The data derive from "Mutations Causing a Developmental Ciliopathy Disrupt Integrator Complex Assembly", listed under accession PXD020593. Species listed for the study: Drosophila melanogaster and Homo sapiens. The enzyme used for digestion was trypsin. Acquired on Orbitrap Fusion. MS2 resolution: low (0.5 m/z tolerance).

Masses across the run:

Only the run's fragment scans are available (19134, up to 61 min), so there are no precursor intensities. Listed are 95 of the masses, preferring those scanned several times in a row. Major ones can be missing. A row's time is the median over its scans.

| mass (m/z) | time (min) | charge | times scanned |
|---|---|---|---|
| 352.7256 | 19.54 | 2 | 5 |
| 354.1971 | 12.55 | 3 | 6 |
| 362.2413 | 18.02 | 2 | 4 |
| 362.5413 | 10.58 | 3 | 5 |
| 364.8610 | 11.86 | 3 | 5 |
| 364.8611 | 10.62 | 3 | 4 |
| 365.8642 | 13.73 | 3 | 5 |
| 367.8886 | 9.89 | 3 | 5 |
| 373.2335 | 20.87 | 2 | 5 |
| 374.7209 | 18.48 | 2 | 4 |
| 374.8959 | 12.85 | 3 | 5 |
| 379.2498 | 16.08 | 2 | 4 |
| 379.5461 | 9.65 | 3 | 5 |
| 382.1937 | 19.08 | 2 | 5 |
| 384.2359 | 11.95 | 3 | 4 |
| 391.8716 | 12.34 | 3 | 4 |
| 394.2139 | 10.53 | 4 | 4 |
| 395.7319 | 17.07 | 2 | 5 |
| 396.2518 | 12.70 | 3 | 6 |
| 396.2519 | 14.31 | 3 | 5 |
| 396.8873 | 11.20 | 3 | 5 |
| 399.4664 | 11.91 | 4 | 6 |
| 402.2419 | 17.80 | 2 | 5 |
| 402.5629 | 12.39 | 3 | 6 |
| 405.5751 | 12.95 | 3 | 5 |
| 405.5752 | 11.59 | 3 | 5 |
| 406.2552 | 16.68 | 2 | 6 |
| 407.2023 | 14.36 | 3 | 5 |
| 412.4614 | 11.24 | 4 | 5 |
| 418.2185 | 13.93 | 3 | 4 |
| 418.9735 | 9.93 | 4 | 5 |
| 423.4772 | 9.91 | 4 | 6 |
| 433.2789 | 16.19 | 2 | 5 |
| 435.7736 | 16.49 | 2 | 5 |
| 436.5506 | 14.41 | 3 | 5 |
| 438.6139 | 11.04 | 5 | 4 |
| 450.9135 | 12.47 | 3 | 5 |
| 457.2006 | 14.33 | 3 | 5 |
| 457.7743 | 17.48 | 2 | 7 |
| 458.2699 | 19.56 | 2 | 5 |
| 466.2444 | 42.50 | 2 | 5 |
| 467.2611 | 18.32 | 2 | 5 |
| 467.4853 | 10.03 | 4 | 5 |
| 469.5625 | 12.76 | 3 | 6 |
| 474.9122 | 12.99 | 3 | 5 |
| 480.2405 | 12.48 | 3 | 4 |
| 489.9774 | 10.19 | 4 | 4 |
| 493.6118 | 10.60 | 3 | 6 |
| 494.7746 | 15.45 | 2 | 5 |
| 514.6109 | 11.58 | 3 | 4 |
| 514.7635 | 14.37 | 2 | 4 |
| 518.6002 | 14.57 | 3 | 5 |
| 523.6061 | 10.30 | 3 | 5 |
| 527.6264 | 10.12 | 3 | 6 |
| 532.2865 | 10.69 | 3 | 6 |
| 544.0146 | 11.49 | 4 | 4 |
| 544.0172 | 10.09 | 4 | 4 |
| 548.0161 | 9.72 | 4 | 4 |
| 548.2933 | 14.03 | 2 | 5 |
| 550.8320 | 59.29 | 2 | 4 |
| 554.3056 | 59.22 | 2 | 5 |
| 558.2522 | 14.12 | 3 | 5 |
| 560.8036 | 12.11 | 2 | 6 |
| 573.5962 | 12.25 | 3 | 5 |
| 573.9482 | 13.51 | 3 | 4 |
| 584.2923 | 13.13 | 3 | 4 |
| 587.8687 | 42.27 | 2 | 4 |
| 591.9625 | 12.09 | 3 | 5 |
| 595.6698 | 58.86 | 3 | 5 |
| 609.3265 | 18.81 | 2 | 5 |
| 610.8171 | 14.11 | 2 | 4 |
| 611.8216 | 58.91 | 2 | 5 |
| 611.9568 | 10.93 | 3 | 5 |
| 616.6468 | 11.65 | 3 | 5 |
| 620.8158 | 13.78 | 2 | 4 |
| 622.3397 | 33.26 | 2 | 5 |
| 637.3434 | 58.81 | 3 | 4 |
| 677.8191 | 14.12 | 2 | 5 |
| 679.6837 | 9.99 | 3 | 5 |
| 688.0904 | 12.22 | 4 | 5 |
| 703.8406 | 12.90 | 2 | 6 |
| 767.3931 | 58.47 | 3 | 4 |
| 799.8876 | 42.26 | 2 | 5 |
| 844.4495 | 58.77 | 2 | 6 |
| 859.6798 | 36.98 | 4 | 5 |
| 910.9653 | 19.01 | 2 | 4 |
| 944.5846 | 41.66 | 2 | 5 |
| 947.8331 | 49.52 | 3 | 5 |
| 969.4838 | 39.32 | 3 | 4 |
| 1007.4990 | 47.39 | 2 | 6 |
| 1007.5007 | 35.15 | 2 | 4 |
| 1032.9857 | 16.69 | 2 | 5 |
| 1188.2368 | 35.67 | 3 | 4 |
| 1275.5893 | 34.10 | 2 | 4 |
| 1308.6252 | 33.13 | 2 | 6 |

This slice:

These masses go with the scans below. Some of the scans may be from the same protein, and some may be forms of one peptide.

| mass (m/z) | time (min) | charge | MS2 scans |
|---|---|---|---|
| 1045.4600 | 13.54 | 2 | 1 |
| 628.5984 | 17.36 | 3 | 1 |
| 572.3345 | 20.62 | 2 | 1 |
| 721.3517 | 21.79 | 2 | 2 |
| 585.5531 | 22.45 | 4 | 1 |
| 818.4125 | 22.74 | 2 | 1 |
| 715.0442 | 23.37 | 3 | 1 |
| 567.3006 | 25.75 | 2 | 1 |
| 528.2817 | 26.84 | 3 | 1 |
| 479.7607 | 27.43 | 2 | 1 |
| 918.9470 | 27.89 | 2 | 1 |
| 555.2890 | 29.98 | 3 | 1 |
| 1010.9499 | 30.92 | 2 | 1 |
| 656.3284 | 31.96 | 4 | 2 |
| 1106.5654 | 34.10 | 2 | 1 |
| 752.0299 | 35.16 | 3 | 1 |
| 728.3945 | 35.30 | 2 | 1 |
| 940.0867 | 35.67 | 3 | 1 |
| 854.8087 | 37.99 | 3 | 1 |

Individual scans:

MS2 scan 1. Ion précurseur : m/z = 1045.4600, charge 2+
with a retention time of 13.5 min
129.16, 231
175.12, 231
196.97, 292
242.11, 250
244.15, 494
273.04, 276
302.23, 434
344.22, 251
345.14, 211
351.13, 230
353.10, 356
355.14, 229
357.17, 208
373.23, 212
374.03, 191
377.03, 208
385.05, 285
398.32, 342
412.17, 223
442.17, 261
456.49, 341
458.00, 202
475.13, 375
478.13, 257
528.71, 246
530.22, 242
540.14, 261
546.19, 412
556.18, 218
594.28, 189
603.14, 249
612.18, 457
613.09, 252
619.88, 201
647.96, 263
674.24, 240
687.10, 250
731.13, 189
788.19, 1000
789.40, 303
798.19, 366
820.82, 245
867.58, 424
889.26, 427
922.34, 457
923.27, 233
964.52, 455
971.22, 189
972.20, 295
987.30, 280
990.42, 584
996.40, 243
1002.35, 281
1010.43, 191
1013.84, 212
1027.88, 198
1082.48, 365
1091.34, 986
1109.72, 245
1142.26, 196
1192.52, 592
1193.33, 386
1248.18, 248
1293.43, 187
Match: MSTASSTMTTTTTGGGAAGNER, probability 0.99
Source protein: Abelson interacting protein, isoform D (Abi, A0A0B4K774)
Labelled peaks: y1 at 175.12; y4 at 475.13; y5 at 546.19; y7 at 674.24; y8 at 731.13; y9 at 788.19; y10 at 889.26; y11 at 990.42; y12 at 1091.34; y13 at 1192.52; y14 at 1293.43; b5 at 478.13; y13 isotope at 1193.33

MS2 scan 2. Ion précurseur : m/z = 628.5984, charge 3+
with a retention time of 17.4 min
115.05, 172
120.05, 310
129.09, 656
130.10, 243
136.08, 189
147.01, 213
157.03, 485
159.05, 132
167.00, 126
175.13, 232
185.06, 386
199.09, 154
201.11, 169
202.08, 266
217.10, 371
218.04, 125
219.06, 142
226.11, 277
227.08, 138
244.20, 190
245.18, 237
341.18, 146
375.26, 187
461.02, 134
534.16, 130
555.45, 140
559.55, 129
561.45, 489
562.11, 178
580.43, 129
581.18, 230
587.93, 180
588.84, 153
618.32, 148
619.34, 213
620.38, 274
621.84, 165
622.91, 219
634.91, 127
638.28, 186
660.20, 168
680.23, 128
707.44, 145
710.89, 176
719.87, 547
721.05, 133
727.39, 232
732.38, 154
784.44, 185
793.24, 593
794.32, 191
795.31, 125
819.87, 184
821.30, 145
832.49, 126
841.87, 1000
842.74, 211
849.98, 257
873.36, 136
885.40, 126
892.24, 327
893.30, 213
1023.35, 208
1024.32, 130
Match: SNPFYDHMC[Carbamidomethyl]NNETVR, probability 0.99
Source protein: Mediator of RNA polymerase II transcription subunit 6 (MED6, Q8MSX2)
Labelled peaks: y1 at 175.13; y3 at 375.26; y5 at 618.32; y6 at 732.38; y7 at 892.24; y8 at 1023.35; y10++ at 638.28; y11++ at 719.87; y12++ at 793.24; y13++ at 841.87; b2 at 202.08; y1-H2O at 157.03; b2-NH3 at 185.06; y9++ or a5 at 581.18; prec-H2O+++ at 622.91; immonium F at 120.05; immonium Y at 136.08; y7 isotope at 893.30; y8 isotope at 1024.32

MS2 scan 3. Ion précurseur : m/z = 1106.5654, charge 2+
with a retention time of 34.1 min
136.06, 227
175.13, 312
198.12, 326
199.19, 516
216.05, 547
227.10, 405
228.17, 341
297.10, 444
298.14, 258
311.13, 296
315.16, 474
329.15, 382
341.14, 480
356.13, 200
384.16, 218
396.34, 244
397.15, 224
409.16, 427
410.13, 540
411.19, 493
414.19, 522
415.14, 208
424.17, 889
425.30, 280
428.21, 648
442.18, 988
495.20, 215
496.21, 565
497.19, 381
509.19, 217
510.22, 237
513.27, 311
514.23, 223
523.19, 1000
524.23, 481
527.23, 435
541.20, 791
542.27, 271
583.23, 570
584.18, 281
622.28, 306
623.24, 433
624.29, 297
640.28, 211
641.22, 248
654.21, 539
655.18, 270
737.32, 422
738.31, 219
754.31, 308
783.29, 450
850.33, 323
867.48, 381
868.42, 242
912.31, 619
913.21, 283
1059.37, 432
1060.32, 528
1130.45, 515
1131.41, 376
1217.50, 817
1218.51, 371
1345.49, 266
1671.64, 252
Match: ILNTVVNLQSAFEEASSYAR, probability 0.99
Source protein: Mediator of RNA polymerase II transcription subunit 6 (MED6, Q8MSX2)
Labelled peaks: y1 at 175.13; y3 at 409.16; y4 at 496.21; y5 at 583.23; y6 at 654.21; y7 at 783.29; y8 at 912.31; y9 at 1059.37; y10 at 1130.45; y11 at 1217.50; y12 at 1345.49; y15 at 1671.64; b2 at 227.10; b3 at 341.14; b4 at 442.18; b5 at 541.20; b6 at 640.28; b7 at 754.31; b8 at 867.48; b4-H2O at 424.17; b5-H2O at 523.19; b6-H2O at 622.28; b6-NH3 at 623.24; b7-NH3 at 737.32; b8-NH3 at 850.33; a2 at 199.19; a4 at 414.19; a5 at 513.27; immonium Y at 136.06; b4-H2O isotope at 425.30; b5 isotope at 542.27; y5 isotope at 584.18; y6 isotope at 655.18; b7-NH3 isotope at 738.31; b8 isotope at 868.42; y8 isotope at 913.21; y10 isotope at 1131.41; y11 isotope at 1218.51

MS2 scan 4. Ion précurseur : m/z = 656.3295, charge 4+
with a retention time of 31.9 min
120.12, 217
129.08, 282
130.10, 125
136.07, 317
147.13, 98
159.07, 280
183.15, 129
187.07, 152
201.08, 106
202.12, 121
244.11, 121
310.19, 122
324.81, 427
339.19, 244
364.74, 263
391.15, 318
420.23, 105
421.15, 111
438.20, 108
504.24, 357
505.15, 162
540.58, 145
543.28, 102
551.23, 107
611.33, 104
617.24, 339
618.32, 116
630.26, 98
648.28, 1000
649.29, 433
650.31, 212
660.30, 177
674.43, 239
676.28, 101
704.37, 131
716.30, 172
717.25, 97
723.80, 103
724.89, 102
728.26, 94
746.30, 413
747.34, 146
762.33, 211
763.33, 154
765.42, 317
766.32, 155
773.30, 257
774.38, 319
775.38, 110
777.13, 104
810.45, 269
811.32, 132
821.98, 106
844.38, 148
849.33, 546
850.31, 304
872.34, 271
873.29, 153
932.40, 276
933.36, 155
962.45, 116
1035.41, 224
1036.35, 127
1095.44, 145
Match: AGEC[Carbamidomethyl]TEEEVDKVVTIISNPLQYK, probability 0.99
Source protein: Small ribosomal subunit protein uS13 (RpS18, P41094)
Labelled peaks: y1 at 147.13; y2 at 310.19; y3 at 438.20; y4 at 551.23; y5 at 648.28; y6 at 762.33; y7 at 849.33; y8 at 962.45; b7 at 777.13; b12++ at 674.43; b13++ at 723.80; b14++ at 774.38; y3-NH3 at 421.15; b14-H2O++ at 765.42; b15-H2O++ at 821.98; b2 or y1-H2O at 129.08; y5++ or b6++ at 324.81; immonium Y at 136.07; y5 isotope at 649.29; y7 isotope at 850.31

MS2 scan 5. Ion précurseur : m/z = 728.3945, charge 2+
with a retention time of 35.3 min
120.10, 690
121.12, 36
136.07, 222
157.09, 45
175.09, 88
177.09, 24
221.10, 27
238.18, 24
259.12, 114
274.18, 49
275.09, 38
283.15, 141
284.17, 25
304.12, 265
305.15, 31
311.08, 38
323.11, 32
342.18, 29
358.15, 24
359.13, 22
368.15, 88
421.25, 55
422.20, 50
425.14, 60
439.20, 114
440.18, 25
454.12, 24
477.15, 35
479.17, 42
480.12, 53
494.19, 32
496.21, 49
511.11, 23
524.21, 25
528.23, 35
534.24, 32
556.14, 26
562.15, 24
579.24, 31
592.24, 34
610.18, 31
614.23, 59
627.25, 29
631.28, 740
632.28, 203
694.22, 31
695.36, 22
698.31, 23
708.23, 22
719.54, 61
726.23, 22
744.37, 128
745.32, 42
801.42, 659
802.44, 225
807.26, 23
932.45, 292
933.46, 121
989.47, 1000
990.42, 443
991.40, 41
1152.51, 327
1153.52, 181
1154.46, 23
Match: VGFYGMGLPLFVR, probability 0.99
Source protein: Sponge, isoform E (spg, Q9VAS8)
Labelled peaks: y1 at 175.09; y2 at 274.18; y3 at 421.25; y4 at 534.24; y5 at 631.28; y6 at 744.37; y7 at 801.42; y8 at 932.45; y9 at 989.47; y10 at 1152.51; b3 at 304.12; b5 at 524.21; y5-NH3 at 614.23; b7-H2O at 694.22; b8-H2O at 807.26; a4 at 439.20; a5 at 496.21; a6 at 627.25; immonium F at 120.10; immonium Y at 136.07; y5 isotope at 632.28; y6 isotope at 745.32; y7 isotope at 802.44; y8 isotope at 933.46; y9 isotope at 990.42; y10 isotope at 1153.52

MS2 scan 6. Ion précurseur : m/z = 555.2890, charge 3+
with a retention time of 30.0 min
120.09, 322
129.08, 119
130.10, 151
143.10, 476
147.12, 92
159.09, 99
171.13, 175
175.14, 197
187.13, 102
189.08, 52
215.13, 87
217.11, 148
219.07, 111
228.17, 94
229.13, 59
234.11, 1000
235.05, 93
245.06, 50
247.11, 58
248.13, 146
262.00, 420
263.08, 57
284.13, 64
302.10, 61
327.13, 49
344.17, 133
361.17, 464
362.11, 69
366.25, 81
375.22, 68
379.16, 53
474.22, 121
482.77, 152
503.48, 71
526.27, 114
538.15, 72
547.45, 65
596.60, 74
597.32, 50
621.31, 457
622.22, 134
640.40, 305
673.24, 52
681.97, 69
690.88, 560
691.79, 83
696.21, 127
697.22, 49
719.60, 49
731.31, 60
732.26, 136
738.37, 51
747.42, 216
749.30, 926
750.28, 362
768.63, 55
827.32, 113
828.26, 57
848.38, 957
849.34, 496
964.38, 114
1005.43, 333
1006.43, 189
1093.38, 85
Match: GLITSVEHMAVFMTK, probability 0.99
Source protein: Sponge, isoform E (spg, Q9VAS8)
Labelled peaks: y1 at 147.12; y2 at 248.13; y3 at 379.16; y4 at 526.27; y6 at 696.21; y7 at 827.32; y8 at 964.38; y8++ at 482.77; y9 at 1093.38; y9++ at 547.45; y11++ at 640.40; y12++ at 690.88; y13++ at 747.42; b2 at 171.13; b3 at 284.13; y1-H2O at 129.08; y1-NH3 at 130.10; y12-H2O++ at 681.97; y13-H2O++ at 738.37; a2 at 143.10; immonium F at 120.09; y6 isotope at 697.22; y7 isotope at 828.26

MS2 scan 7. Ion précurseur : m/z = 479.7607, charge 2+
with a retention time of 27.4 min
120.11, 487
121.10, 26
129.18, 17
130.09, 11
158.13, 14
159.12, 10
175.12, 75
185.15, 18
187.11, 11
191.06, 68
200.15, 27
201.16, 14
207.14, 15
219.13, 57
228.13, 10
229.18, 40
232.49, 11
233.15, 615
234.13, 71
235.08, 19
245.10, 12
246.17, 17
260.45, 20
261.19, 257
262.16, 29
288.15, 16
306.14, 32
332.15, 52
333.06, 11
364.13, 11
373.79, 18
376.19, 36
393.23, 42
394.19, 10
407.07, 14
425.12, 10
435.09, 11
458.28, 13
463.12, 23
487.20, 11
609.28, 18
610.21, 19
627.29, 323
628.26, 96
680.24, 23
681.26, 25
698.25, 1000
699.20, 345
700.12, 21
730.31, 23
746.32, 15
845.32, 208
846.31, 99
Match: LFAFSFAR, probability 0.99
Source protein: Sponge, isoform E (spg, Q9VAS8)
Labelled peaks: y1 at 175.12; y3 at 393.23; y5 at 627.29; y6 at 698.25; y7 at 845.32; b2 at 261.19; b3 at 332.15; y2-NH3 at 229.18; y3-NH3 at 376.19; y4-NH3 at 463.12; y6-H2O at 680.24; y6-NH3 at 681.26; a2 at 233.15; immonium F at 120.11; y3 isotope at 394.19; y5 isotope at 628.26; y6 isotope at 699.20; y7 isotope at 846.31

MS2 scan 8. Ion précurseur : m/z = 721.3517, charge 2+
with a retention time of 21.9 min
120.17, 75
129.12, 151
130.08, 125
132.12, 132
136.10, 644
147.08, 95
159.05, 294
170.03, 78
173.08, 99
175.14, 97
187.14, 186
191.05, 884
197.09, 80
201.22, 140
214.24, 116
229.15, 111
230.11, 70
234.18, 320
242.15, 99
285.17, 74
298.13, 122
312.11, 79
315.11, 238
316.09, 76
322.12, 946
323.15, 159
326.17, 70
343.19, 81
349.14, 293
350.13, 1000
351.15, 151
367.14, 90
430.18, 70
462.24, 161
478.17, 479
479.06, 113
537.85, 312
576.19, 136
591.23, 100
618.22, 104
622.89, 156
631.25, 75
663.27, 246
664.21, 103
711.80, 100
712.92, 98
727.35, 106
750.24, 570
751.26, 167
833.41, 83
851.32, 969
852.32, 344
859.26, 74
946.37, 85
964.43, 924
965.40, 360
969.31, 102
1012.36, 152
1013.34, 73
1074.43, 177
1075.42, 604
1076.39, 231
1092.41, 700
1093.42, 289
Match: YWQLTSSNLDSK, probability 0.99
Source protein: Small ribosomal subunit protein uS13 (RpS18, P41094)
Labelled peaks: y1 at 147.08; y2 at 234.18; y3 at 349.14; y4 at 462.24; y5 at 576.19; y6 at 663.27; y7 at 750.24; y8 at 851.32; y9 at 964.43; y10 at 1092.41; b2 at 350.13; b3 at 478.17; b4 at 591.23; y1-H2O at 129.12; b9-H2O at 1075.42; a2 at 322.12; immonium W at 159.05; b2 isotope at 351.15; b3 isotope at 479.06; y6 isotope at 664.21; y7 isotope at 751.26; y8 isotope at 852.32; y9 isotope at 965.40; b9-H2O isotope at 1076.39

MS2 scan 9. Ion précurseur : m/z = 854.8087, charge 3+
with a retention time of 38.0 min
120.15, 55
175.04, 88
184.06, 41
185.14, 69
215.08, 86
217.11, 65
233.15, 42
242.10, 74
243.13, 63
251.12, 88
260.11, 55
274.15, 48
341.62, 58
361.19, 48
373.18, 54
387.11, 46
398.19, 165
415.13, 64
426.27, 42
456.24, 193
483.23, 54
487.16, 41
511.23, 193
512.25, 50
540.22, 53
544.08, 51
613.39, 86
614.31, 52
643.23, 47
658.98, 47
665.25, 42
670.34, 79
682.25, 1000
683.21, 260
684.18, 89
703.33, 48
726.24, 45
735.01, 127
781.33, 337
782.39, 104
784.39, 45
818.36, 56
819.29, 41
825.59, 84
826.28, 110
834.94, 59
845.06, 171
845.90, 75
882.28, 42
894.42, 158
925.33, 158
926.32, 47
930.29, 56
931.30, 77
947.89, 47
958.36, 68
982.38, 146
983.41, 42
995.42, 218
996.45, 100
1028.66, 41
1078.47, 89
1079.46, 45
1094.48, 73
Match: LHFIPSMVGPFLEVTLVPEPALR, probability 0.99
Source protein: Sponge, isoform E (spg, Q9VAS8)
Labelled peaks: y1 at 175.04; y4 at 456.24; y6 at 682.25; y6++ at 341.62; y7 at 781.33; y8 at 894.42; y9 at 995.42; y10 at 1094.48; b2 at 251.12; b3 at 398.19; b4 at 511.23; b7 at 826.28; b8 at 925.33; b9 at 982.38; b10++ at 540.22; b12++ at 670.34; b13++ at 735.01; b14++ at 784.39; b15++ at 834.94; y6-NH3 at 665.25; b4 isotope at 512.25; y6 isotope at 683.21; y7 isotope at 782.39; b8 isotope at 926.32; b9 isotope at 983.41; y9 isotope at 996.45

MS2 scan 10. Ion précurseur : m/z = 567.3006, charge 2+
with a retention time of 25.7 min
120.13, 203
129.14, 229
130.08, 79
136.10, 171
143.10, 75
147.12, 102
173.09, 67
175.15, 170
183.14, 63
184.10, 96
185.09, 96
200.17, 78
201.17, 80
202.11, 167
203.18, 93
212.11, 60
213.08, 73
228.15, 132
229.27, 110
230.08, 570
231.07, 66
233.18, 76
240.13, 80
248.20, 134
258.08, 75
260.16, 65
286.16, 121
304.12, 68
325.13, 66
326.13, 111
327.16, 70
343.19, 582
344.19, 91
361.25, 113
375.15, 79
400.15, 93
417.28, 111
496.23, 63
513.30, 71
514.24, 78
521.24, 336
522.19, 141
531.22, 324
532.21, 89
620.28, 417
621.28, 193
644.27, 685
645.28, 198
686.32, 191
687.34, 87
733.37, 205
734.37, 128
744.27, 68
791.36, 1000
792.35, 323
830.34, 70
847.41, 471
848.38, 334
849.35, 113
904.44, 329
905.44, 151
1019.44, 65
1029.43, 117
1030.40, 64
Match: NDLFLNLER, probability 0.99
Source protein: Sponge, isoform E (spg, Q9VAS8)
Labelled peaks: y1 at 175.15; y2 at 304.12; y3 at 417.28; y4 at 531.22; y5 at 644.27; y6 at 791.36; y7 at 904.44; y8 at 1019.44; b2 at 230.08; b3 at 343.19; b7 at 830.34; y2-H2O at 286.16; y3-NH3 at 400.15; y4-H2O at 513.30; y4-NH3 at 514.24; b2-H2O at 212.11; b2-NH3 at 213.08; b3-H2O at 325.13; b3-NH3 at 326.13; a2 at 202.11; immonium F at 120.13; y4 isotope at 532.21; y5 isotope at 645.28; y6 isotope at 792.35; y7 isotope at 905.44

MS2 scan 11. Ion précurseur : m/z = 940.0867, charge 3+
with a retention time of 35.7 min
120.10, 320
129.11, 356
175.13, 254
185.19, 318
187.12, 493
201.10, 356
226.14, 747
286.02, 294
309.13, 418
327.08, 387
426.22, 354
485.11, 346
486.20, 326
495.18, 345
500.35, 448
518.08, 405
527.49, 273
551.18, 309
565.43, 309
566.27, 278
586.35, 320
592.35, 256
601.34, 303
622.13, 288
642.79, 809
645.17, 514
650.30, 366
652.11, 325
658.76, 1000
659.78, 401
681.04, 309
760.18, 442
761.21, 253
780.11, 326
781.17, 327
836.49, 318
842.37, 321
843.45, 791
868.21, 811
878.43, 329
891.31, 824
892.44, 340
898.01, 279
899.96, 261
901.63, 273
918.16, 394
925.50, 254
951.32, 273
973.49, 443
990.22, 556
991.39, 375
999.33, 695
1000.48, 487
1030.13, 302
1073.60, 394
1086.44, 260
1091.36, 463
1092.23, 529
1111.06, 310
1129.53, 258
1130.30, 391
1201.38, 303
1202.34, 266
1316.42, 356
Match: LSWHDTQMMATLSPQTVMDYFC[Carbamidomethyl]R, probability 0.99
Source protein: Mediator of RNA polymerase II transcription subunit 6 (MED6, Q8MSX2)
Labelled peaks: y1 at 175.13; y4 at 645.17; y5 at 760.18; y6 at 891.31; y7 at 990.22; y8 at 1091.36; y10 at 1316.42; b2 at 201.10; b7 at 868.21; b8 at 999.33; b8++ at 500.35; b9 at 1130.30; b10 at 1201.38; b10++ at 601.34; b11++ at 652.11; b18++ at 1030.13; b5-NH3 at 622.13; b10-H2O++ at 592.35; immonium F at 120.10; y5 isotope at 761.21; y6 isotope at 892.44; y7 isotope at 991.39; b8 isotope at 1000.48; b10 isotope at 1202.34

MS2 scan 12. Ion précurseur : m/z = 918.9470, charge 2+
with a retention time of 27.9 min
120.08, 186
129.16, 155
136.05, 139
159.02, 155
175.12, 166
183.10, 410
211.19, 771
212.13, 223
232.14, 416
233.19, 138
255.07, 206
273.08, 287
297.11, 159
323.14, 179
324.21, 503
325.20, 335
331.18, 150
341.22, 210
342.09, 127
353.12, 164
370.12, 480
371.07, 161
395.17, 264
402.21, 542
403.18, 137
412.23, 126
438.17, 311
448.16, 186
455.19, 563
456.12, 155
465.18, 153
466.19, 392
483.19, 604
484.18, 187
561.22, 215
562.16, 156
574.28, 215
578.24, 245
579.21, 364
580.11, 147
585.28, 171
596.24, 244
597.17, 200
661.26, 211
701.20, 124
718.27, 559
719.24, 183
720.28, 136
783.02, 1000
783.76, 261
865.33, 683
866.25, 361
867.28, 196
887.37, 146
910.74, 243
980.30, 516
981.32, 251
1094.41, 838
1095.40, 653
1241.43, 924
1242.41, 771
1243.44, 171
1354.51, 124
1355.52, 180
Match: ASNPLIFNDFGSGDAVGR, probability 0.99
Source protein: Sponge, isoform E (spg, Q9VAS8)
Labelled peaks: y1 at 175.12; y2 at 232.14; y3 at 331.18; y4 at 402.21; y6 at 574.28; y7 at 661.26; y8 at 718.27; y9 at 865.33; y10 at 980.30; y11 at 1094.41; y12 at 1241.43; y13 at 1354.51; y15++ at 783.02; b2 at 159.02; b3 at 273.08; b4 at 370.12; b5 at 483.19; b6 at 596.24; y8-NH3 at 701.20; b3-H2O at 255.07; b4-NH3 at 353.12; b5-H2O at 465.18; b5-NH3 at 466.19; b6-H2O at 578.24; b6-NH3 at 579.21; a5 at 455.19; immonium F at 120.08; b4 isotope at 371.07; y4 isotope at 403.18; b5 isotope at 484.18; b6-NH3 isotope at 580.11; y8 isotope at 719.24; y9 isotope at 866.25; y10 isotope at 981.32; y11 isotope at 1095.40; y12 isotope at 1242.41

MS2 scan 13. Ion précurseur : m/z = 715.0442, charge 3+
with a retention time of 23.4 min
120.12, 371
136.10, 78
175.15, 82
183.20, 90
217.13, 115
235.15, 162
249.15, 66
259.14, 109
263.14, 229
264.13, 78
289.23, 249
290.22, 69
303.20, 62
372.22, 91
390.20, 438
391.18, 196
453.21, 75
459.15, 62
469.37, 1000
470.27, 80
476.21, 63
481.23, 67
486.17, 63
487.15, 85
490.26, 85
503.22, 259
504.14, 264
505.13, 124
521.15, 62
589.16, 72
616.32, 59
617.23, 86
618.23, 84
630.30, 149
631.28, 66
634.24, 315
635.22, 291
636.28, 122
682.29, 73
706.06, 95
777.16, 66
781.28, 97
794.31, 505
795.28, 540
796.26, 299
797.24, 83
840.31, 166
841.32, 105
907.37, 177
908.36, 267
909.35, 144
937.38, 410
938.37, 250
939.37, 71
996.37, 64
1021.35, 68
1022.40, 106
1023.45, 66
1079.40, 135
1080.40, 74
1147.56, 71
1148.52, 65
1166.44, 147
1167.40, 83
Match: QHSESIVNTPLPPLPTEQR, probability 0.99
Source protein: Sponge, isoform E (spg, Q9VAS8)
Labelled peaks: y1 at 175.15; y2 at 303.20; y5 at 630.30; y6++ at 372.22; y7 at 840.31; y8 at 937.38; y8++ at 469.37; y10 at 1147.56; b6 at 682.29; b7 at 781.28; b9 at 996.37; b2-NH3 at 249.15; y5 isotope at 631.28; y7 isotope at 841.32; y8 isotope at 938.37; y10 isotope at 1148.52

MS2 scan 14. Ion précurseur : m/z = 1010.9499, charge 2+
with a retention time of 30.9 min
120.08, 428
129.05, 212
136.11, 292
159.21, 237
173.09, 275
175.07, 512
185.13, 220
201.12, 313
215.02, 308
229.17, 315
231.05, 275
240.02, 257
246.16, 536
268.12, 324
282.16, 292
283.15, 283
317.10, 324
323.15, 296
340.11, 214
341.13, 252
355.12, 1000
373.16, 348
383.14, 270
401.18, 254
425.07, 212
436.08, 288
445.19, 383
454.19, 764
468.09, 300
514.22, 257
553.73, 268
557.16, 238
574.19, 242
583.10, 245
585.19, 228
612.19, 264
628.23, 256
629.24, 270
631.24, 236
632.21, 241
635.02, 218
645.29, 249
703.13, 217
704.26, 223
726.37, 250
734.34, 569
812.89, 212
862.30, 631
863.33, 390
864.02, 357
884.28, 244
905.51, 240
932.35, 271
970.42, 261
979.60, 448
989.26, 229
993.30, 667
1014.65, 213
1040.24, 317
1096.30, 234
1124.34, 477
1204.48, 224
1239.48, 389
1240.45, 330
Match: ATLSVFYDMMQC[Carbamidomethyl]EQAAR, probability 0.99
Source protein: Sponge, isoform E (spg, Q9VAS8)
Labelled peaks: y1 at 175.07; y2 at 246.16; y3 at 317.10; y4 at 445.19; y5 at 574.19; y6 at 734.34; y7 at 862.30; y8 at 993.30; y9 at 1124.34; y10 at 1239.48; b2 at 173.09; b4 at 373.16; y5-NH3 at 557.16; b3-H2O at 268.12; b4-H2O at 355.12; b5-H2O at 454.19; immonium F at 120.08; immonium Y at 136.11; y7 isotope at 863.33; y10 isotope at 1240.45

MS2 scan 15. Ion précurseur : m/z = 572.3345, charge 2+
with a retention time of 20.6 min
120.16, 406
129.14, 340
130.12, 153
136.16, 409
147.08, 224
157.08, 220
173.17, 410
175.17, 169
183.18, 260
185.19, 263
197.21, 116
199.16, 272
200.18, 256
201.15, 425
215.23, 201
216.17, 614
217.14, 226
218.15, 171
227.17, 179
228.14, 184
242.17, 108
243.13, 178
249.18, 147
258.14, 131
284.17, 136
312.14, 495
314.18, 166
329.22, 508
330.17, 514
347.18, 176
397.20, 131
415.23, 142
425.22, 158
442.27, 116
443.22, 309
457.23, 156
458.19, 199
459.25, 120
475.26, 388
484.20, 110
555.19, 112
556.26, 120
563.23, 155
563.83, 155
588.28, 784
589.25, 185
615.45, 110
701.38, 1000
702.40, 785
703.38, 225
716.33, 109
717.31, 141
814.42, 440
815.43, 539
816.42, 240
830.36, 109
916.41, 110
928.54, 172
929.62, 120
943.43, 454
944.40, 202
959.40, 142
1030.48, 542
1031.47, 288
Match: LSEILIQEAK, probability 0.99
Source protein: Sponge, isoform E (spg, Q9VAS8)
Labelled peaks: y1 at 147.08; y2 at 218.15; y3 at 347.18; y4 at 475.26; y5 at 588.28; y6 at 701.38; y7 at 814.42; y8 at 943.43; y9 at 1030.48; b2 at 201.15; b3 at 330.17; b4 at 443.22; b5 at 556.26; y1-H2O at 129.14; y4-H2O at 457.23; y4-NH3 at 458.19; b2-H2O at 183.18; b3-H2O at 312.14; b4-H2O at 425.22; a2 at 173.17; a4 at 415.23; prec-H2O++ at 563.23; y5 isotope at 589.25; y8 isotope at 944.40; y9 isotope at 1031.47

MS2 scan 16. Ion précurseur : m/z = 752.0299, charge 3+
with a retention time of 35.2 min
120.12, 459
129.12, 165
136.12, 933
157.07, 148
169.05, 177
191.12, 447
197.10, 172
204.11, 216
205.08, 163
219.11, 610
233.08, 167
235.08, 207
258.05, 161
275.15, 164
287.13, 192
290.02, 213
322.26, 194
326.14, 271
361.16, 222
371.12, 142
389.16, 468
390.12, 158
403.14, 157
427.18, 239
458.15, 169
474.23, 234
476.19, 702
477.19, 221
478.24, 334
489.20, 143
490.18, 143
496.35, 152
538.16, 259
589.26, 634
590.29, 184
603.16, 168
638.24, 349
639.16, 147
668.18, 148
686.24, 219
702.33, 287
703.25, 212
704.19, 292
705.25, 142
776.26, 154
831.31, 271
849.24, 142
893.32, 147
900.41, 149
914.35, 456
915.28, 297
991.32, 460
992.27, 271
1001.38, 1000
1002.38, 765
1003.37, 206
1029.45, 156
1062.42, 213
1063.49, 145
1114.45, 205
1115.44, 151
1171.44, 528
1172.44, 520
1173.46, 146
Match: TMQELTPVEYAC[Carbamidomethyl]EIISNAGK, probability 0.99
Source protein: Sponge, isoform E (spg, Q9VAS8)
Labelled peaks: y2 at 204.11; y3 at 275.15; y4 at 389.16; y5 at 476.19; y6 at 589.26; y7 at 702.33; y8 at 831.31; y9 at 991.32; y9++ at 496.35; y10 at 1062.42; b2 at 233.08; b3 at 361.16; b4 at 490.18; b5 at 603.16; b6 at 704.19; b8 at 900.41; b9 at 1029.45; y3-NH3 at 258.05; y4-H2O at 371.12; y5-H2O at 458.15; b6-H2O at 686.24; immonium Y at 136.12; y4 isotope at 390.12; y5 isotope at 477.19; y6 isotope at 590.29; b6 isotope at 705.25; y9 isotope at 992.27; y10 isotope at 1063.49

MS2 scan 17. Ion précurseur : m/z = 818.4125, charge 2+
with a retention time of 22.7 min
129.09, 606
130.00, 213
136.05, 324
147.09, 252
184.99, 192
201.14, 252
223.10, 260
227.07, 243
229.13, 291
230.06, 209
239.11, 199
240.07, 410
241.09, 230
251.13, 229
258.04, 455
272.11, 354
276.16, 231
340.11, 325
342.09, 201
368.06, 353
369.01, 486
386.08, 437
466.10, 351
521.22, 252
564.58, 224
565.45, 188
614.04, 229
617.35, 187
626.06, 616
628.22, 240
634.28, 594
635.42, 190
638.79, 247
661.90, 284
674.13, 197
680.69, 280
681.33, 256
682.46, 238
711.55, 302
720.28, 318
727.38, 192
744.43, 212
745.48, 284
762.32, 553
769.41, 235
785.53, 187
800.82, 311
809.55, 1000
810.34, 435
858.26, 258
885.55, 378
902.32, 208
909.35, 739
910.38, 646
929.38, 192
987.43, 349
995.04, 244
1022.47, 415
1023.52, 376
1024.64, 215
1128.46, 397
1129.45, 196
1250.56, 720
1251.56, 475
Match: QEQPMLFQGSTITR, probability 0.99
Source protein: Sponge, isoform E (spg, Q9VAS8)
Labelled peaks: y2 at 276.16; y6 at 634.28; y7 at 762.32; y8 at 909.35; y9 at 1022.47; y11 at 1250.56; y11++ at 626.06; b2 at 258.04; b3 at 386.08; b5 at 614.04; b6 at 727.38; b2-H2O at 240.07; b3-H2O at 368.06; b3-NH3 at 369.01; b4-NH3 at 466.10; b10-H2O at 1128.46; prec-H2O++ at 809.55; y6 isotope at 635.42; y11 isotope at 1251.56

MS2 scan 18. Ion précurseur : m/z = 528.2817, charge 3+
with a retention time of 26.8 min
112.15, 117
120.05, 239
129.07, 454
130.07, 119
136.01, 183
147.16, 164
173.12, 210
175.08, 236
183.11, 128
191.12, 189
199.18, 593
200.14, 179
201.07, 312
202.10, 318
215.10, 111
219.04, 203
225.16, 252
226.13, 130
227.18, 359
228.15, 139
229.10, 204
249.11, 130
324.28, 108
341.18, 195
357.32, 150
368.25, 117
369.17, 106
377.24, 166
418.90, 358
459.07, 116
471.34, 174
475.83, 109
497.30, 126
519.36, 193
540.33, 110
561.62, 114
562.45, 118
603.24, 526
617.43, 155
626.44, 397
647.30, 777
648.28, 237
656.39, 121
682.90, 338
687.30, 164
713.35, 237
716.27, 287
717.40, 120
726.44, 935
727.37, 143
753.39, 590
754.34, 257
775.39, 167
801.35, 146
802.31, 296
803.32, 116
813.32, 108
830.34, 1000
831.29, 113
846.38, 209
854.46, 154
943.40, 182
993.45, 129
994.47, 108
Match: MSLEEFAKPLVYR, probability 0.99
Source protein: Sponge, isoform E (spg, Q9VAS8)
Labelled peaks: y1 at 175.08; y5 at 647.30; y5++ at 324.28; y6 at 775.39; y7 at 846.38; y8 at 993.45; y8++ at 497.30; y9++ at 561.62; y10++ at 626.44; y11++ at 682.90; y12++ at 726.44; b2 at 219.04; b2-H2O at 201.07; a2 at 191.12; immonium F at 120.05; immonium Y at 136.01; y5 isotope at 648.28

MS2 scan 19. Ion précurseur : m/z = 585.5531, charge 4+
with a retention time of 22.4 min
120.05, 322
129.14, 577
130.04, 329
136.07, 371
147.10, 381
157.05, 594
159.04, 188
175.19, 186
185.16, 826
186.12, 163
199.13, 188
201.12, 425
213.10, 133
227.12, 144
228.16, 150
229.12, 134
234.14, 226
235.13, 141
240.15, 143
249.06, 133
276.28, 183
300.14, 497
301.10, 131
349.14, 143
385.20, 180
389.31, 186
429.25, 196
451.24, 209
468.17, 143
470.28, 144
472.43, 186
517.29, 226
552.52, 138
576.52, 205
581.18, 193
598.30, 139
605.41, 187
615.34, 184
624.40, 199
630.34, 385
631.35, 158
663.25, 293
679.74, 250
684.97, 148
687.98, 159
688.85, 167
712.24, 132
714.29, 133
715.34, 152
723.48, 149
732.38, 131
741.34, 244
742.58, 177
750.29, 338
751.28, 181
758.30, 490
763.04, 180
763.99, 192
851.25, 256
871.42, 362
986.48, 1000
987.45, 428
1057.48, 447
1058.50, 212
Against scan 8, this peptide measures about 897.49 Da heavier. The peaks in common include scan 8's y1, y2, y3, y6, y7 and y8.
Match: QKDIIDGKYWQLTSSNLDSK, probability 0.99
Source protein: Small ribosomal subunit protein uS13 (RpS18, P41094)
Labelled peaks: y1 at 147.10; y2 at 234.14; y3 at 349.14; y3++ at 175.19; y6 at 663.25; y7 at 750.29; y8 at 851.25; y15++ at 871.42; b5 at 598.30; b10++ at 624.40; b11++ at 688.85; b4-NH3 at 468.17; b10-H2O++ at 615.34; b2++ or y1-H2O at 129.14; immonium Y at 136.07; immonium W at 159.04; y7 isotope at 751.28

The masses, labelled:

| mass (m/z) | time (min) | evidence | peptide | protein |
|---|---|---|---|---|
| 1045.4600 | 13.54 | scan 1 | MSTASSTMTTTTTGGGAAGNER | Abi |
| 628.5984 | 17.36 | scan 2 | SNPFYDHMC[Carbamidomethyl]NNETVR | MED6 |
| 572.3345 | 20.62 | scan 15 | LSEILIQEAK | spg |
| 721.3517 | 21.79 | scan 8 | YWQLTSSNLDSK | RpS18 |
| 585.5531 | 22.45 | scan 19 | QKDIIDGKYWQLTSSNLDSK | RpS18 |
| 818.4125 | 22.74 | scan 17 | QEQPMLFQGSTITR | spg |
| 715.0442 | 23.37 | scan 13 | QHSESIVNTPLPPLPTEQR | spg |
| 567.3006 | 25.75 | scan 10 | NDLFLNLER | spg |
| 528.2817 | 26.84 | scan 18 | MSLEEFAKPLVYR | spg |
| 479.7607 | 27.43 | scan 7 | LFAFSFAR | spg |
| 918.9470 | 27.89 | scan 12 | ASNPLIFNDFGSGDAVGR | spg |
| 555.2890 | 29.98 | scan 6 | GLITSVEHMAVFMTK | spg |
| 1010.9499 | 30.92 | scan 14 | ATLSVFYDMMQC[Carbamidomethyl]EQAAR | spg |
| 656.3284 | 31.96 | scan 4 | AGEC[Carbamidomethyl]TEEEVDKVVTIISNPLQYK | RpS18 |
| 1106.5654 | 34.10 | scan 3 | ILNTVVNLQSAFEEASSYAR | MED6 |
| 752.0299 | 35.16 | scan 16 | TMQELTPVEYAC[Carbamidomethyl]EIISNAGK | spg |
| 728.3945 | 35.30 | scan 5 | VGFYGMGLPLFVR | spg |
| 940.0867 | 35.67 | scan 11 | LSWHDTQMMATLSPQTVMDYFC[Carbamidomethyl]R | MED6 |
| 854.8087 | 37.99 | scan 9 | LHFIPSMVGPFLEVTLVPEPALR | spg |

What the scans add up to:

- Scans 2, 3 and 11: 3 peptides of Mediator of RNA polymerase II transcription subunit 6 (MED6, Q8MSX2). These scans cover residues 13-35, 37-51 and 119-138 of its 249 residues.
- Scans 4, 8 and 19: 3 peptides of Small ribosomal subunit protein uS13 (RpS18, P41094). These scans cover residues 56-78 and 87-106 of its 152 residues.
- Scans 5, 6, 7, 9, 10, 12, 13, 14, 15, 16, 17 and 18: 12 peptides of Sponge, isoform E (spg, Q9VAS8). These scans cover residues 388-401, 416-424, 516-523, 696-710, 996-1008, 1076-1098, 1100-1116, 1312-1321, 1339-1351, 1483-1502, 1619-1637 and 1746-1763 of its 2187 residues.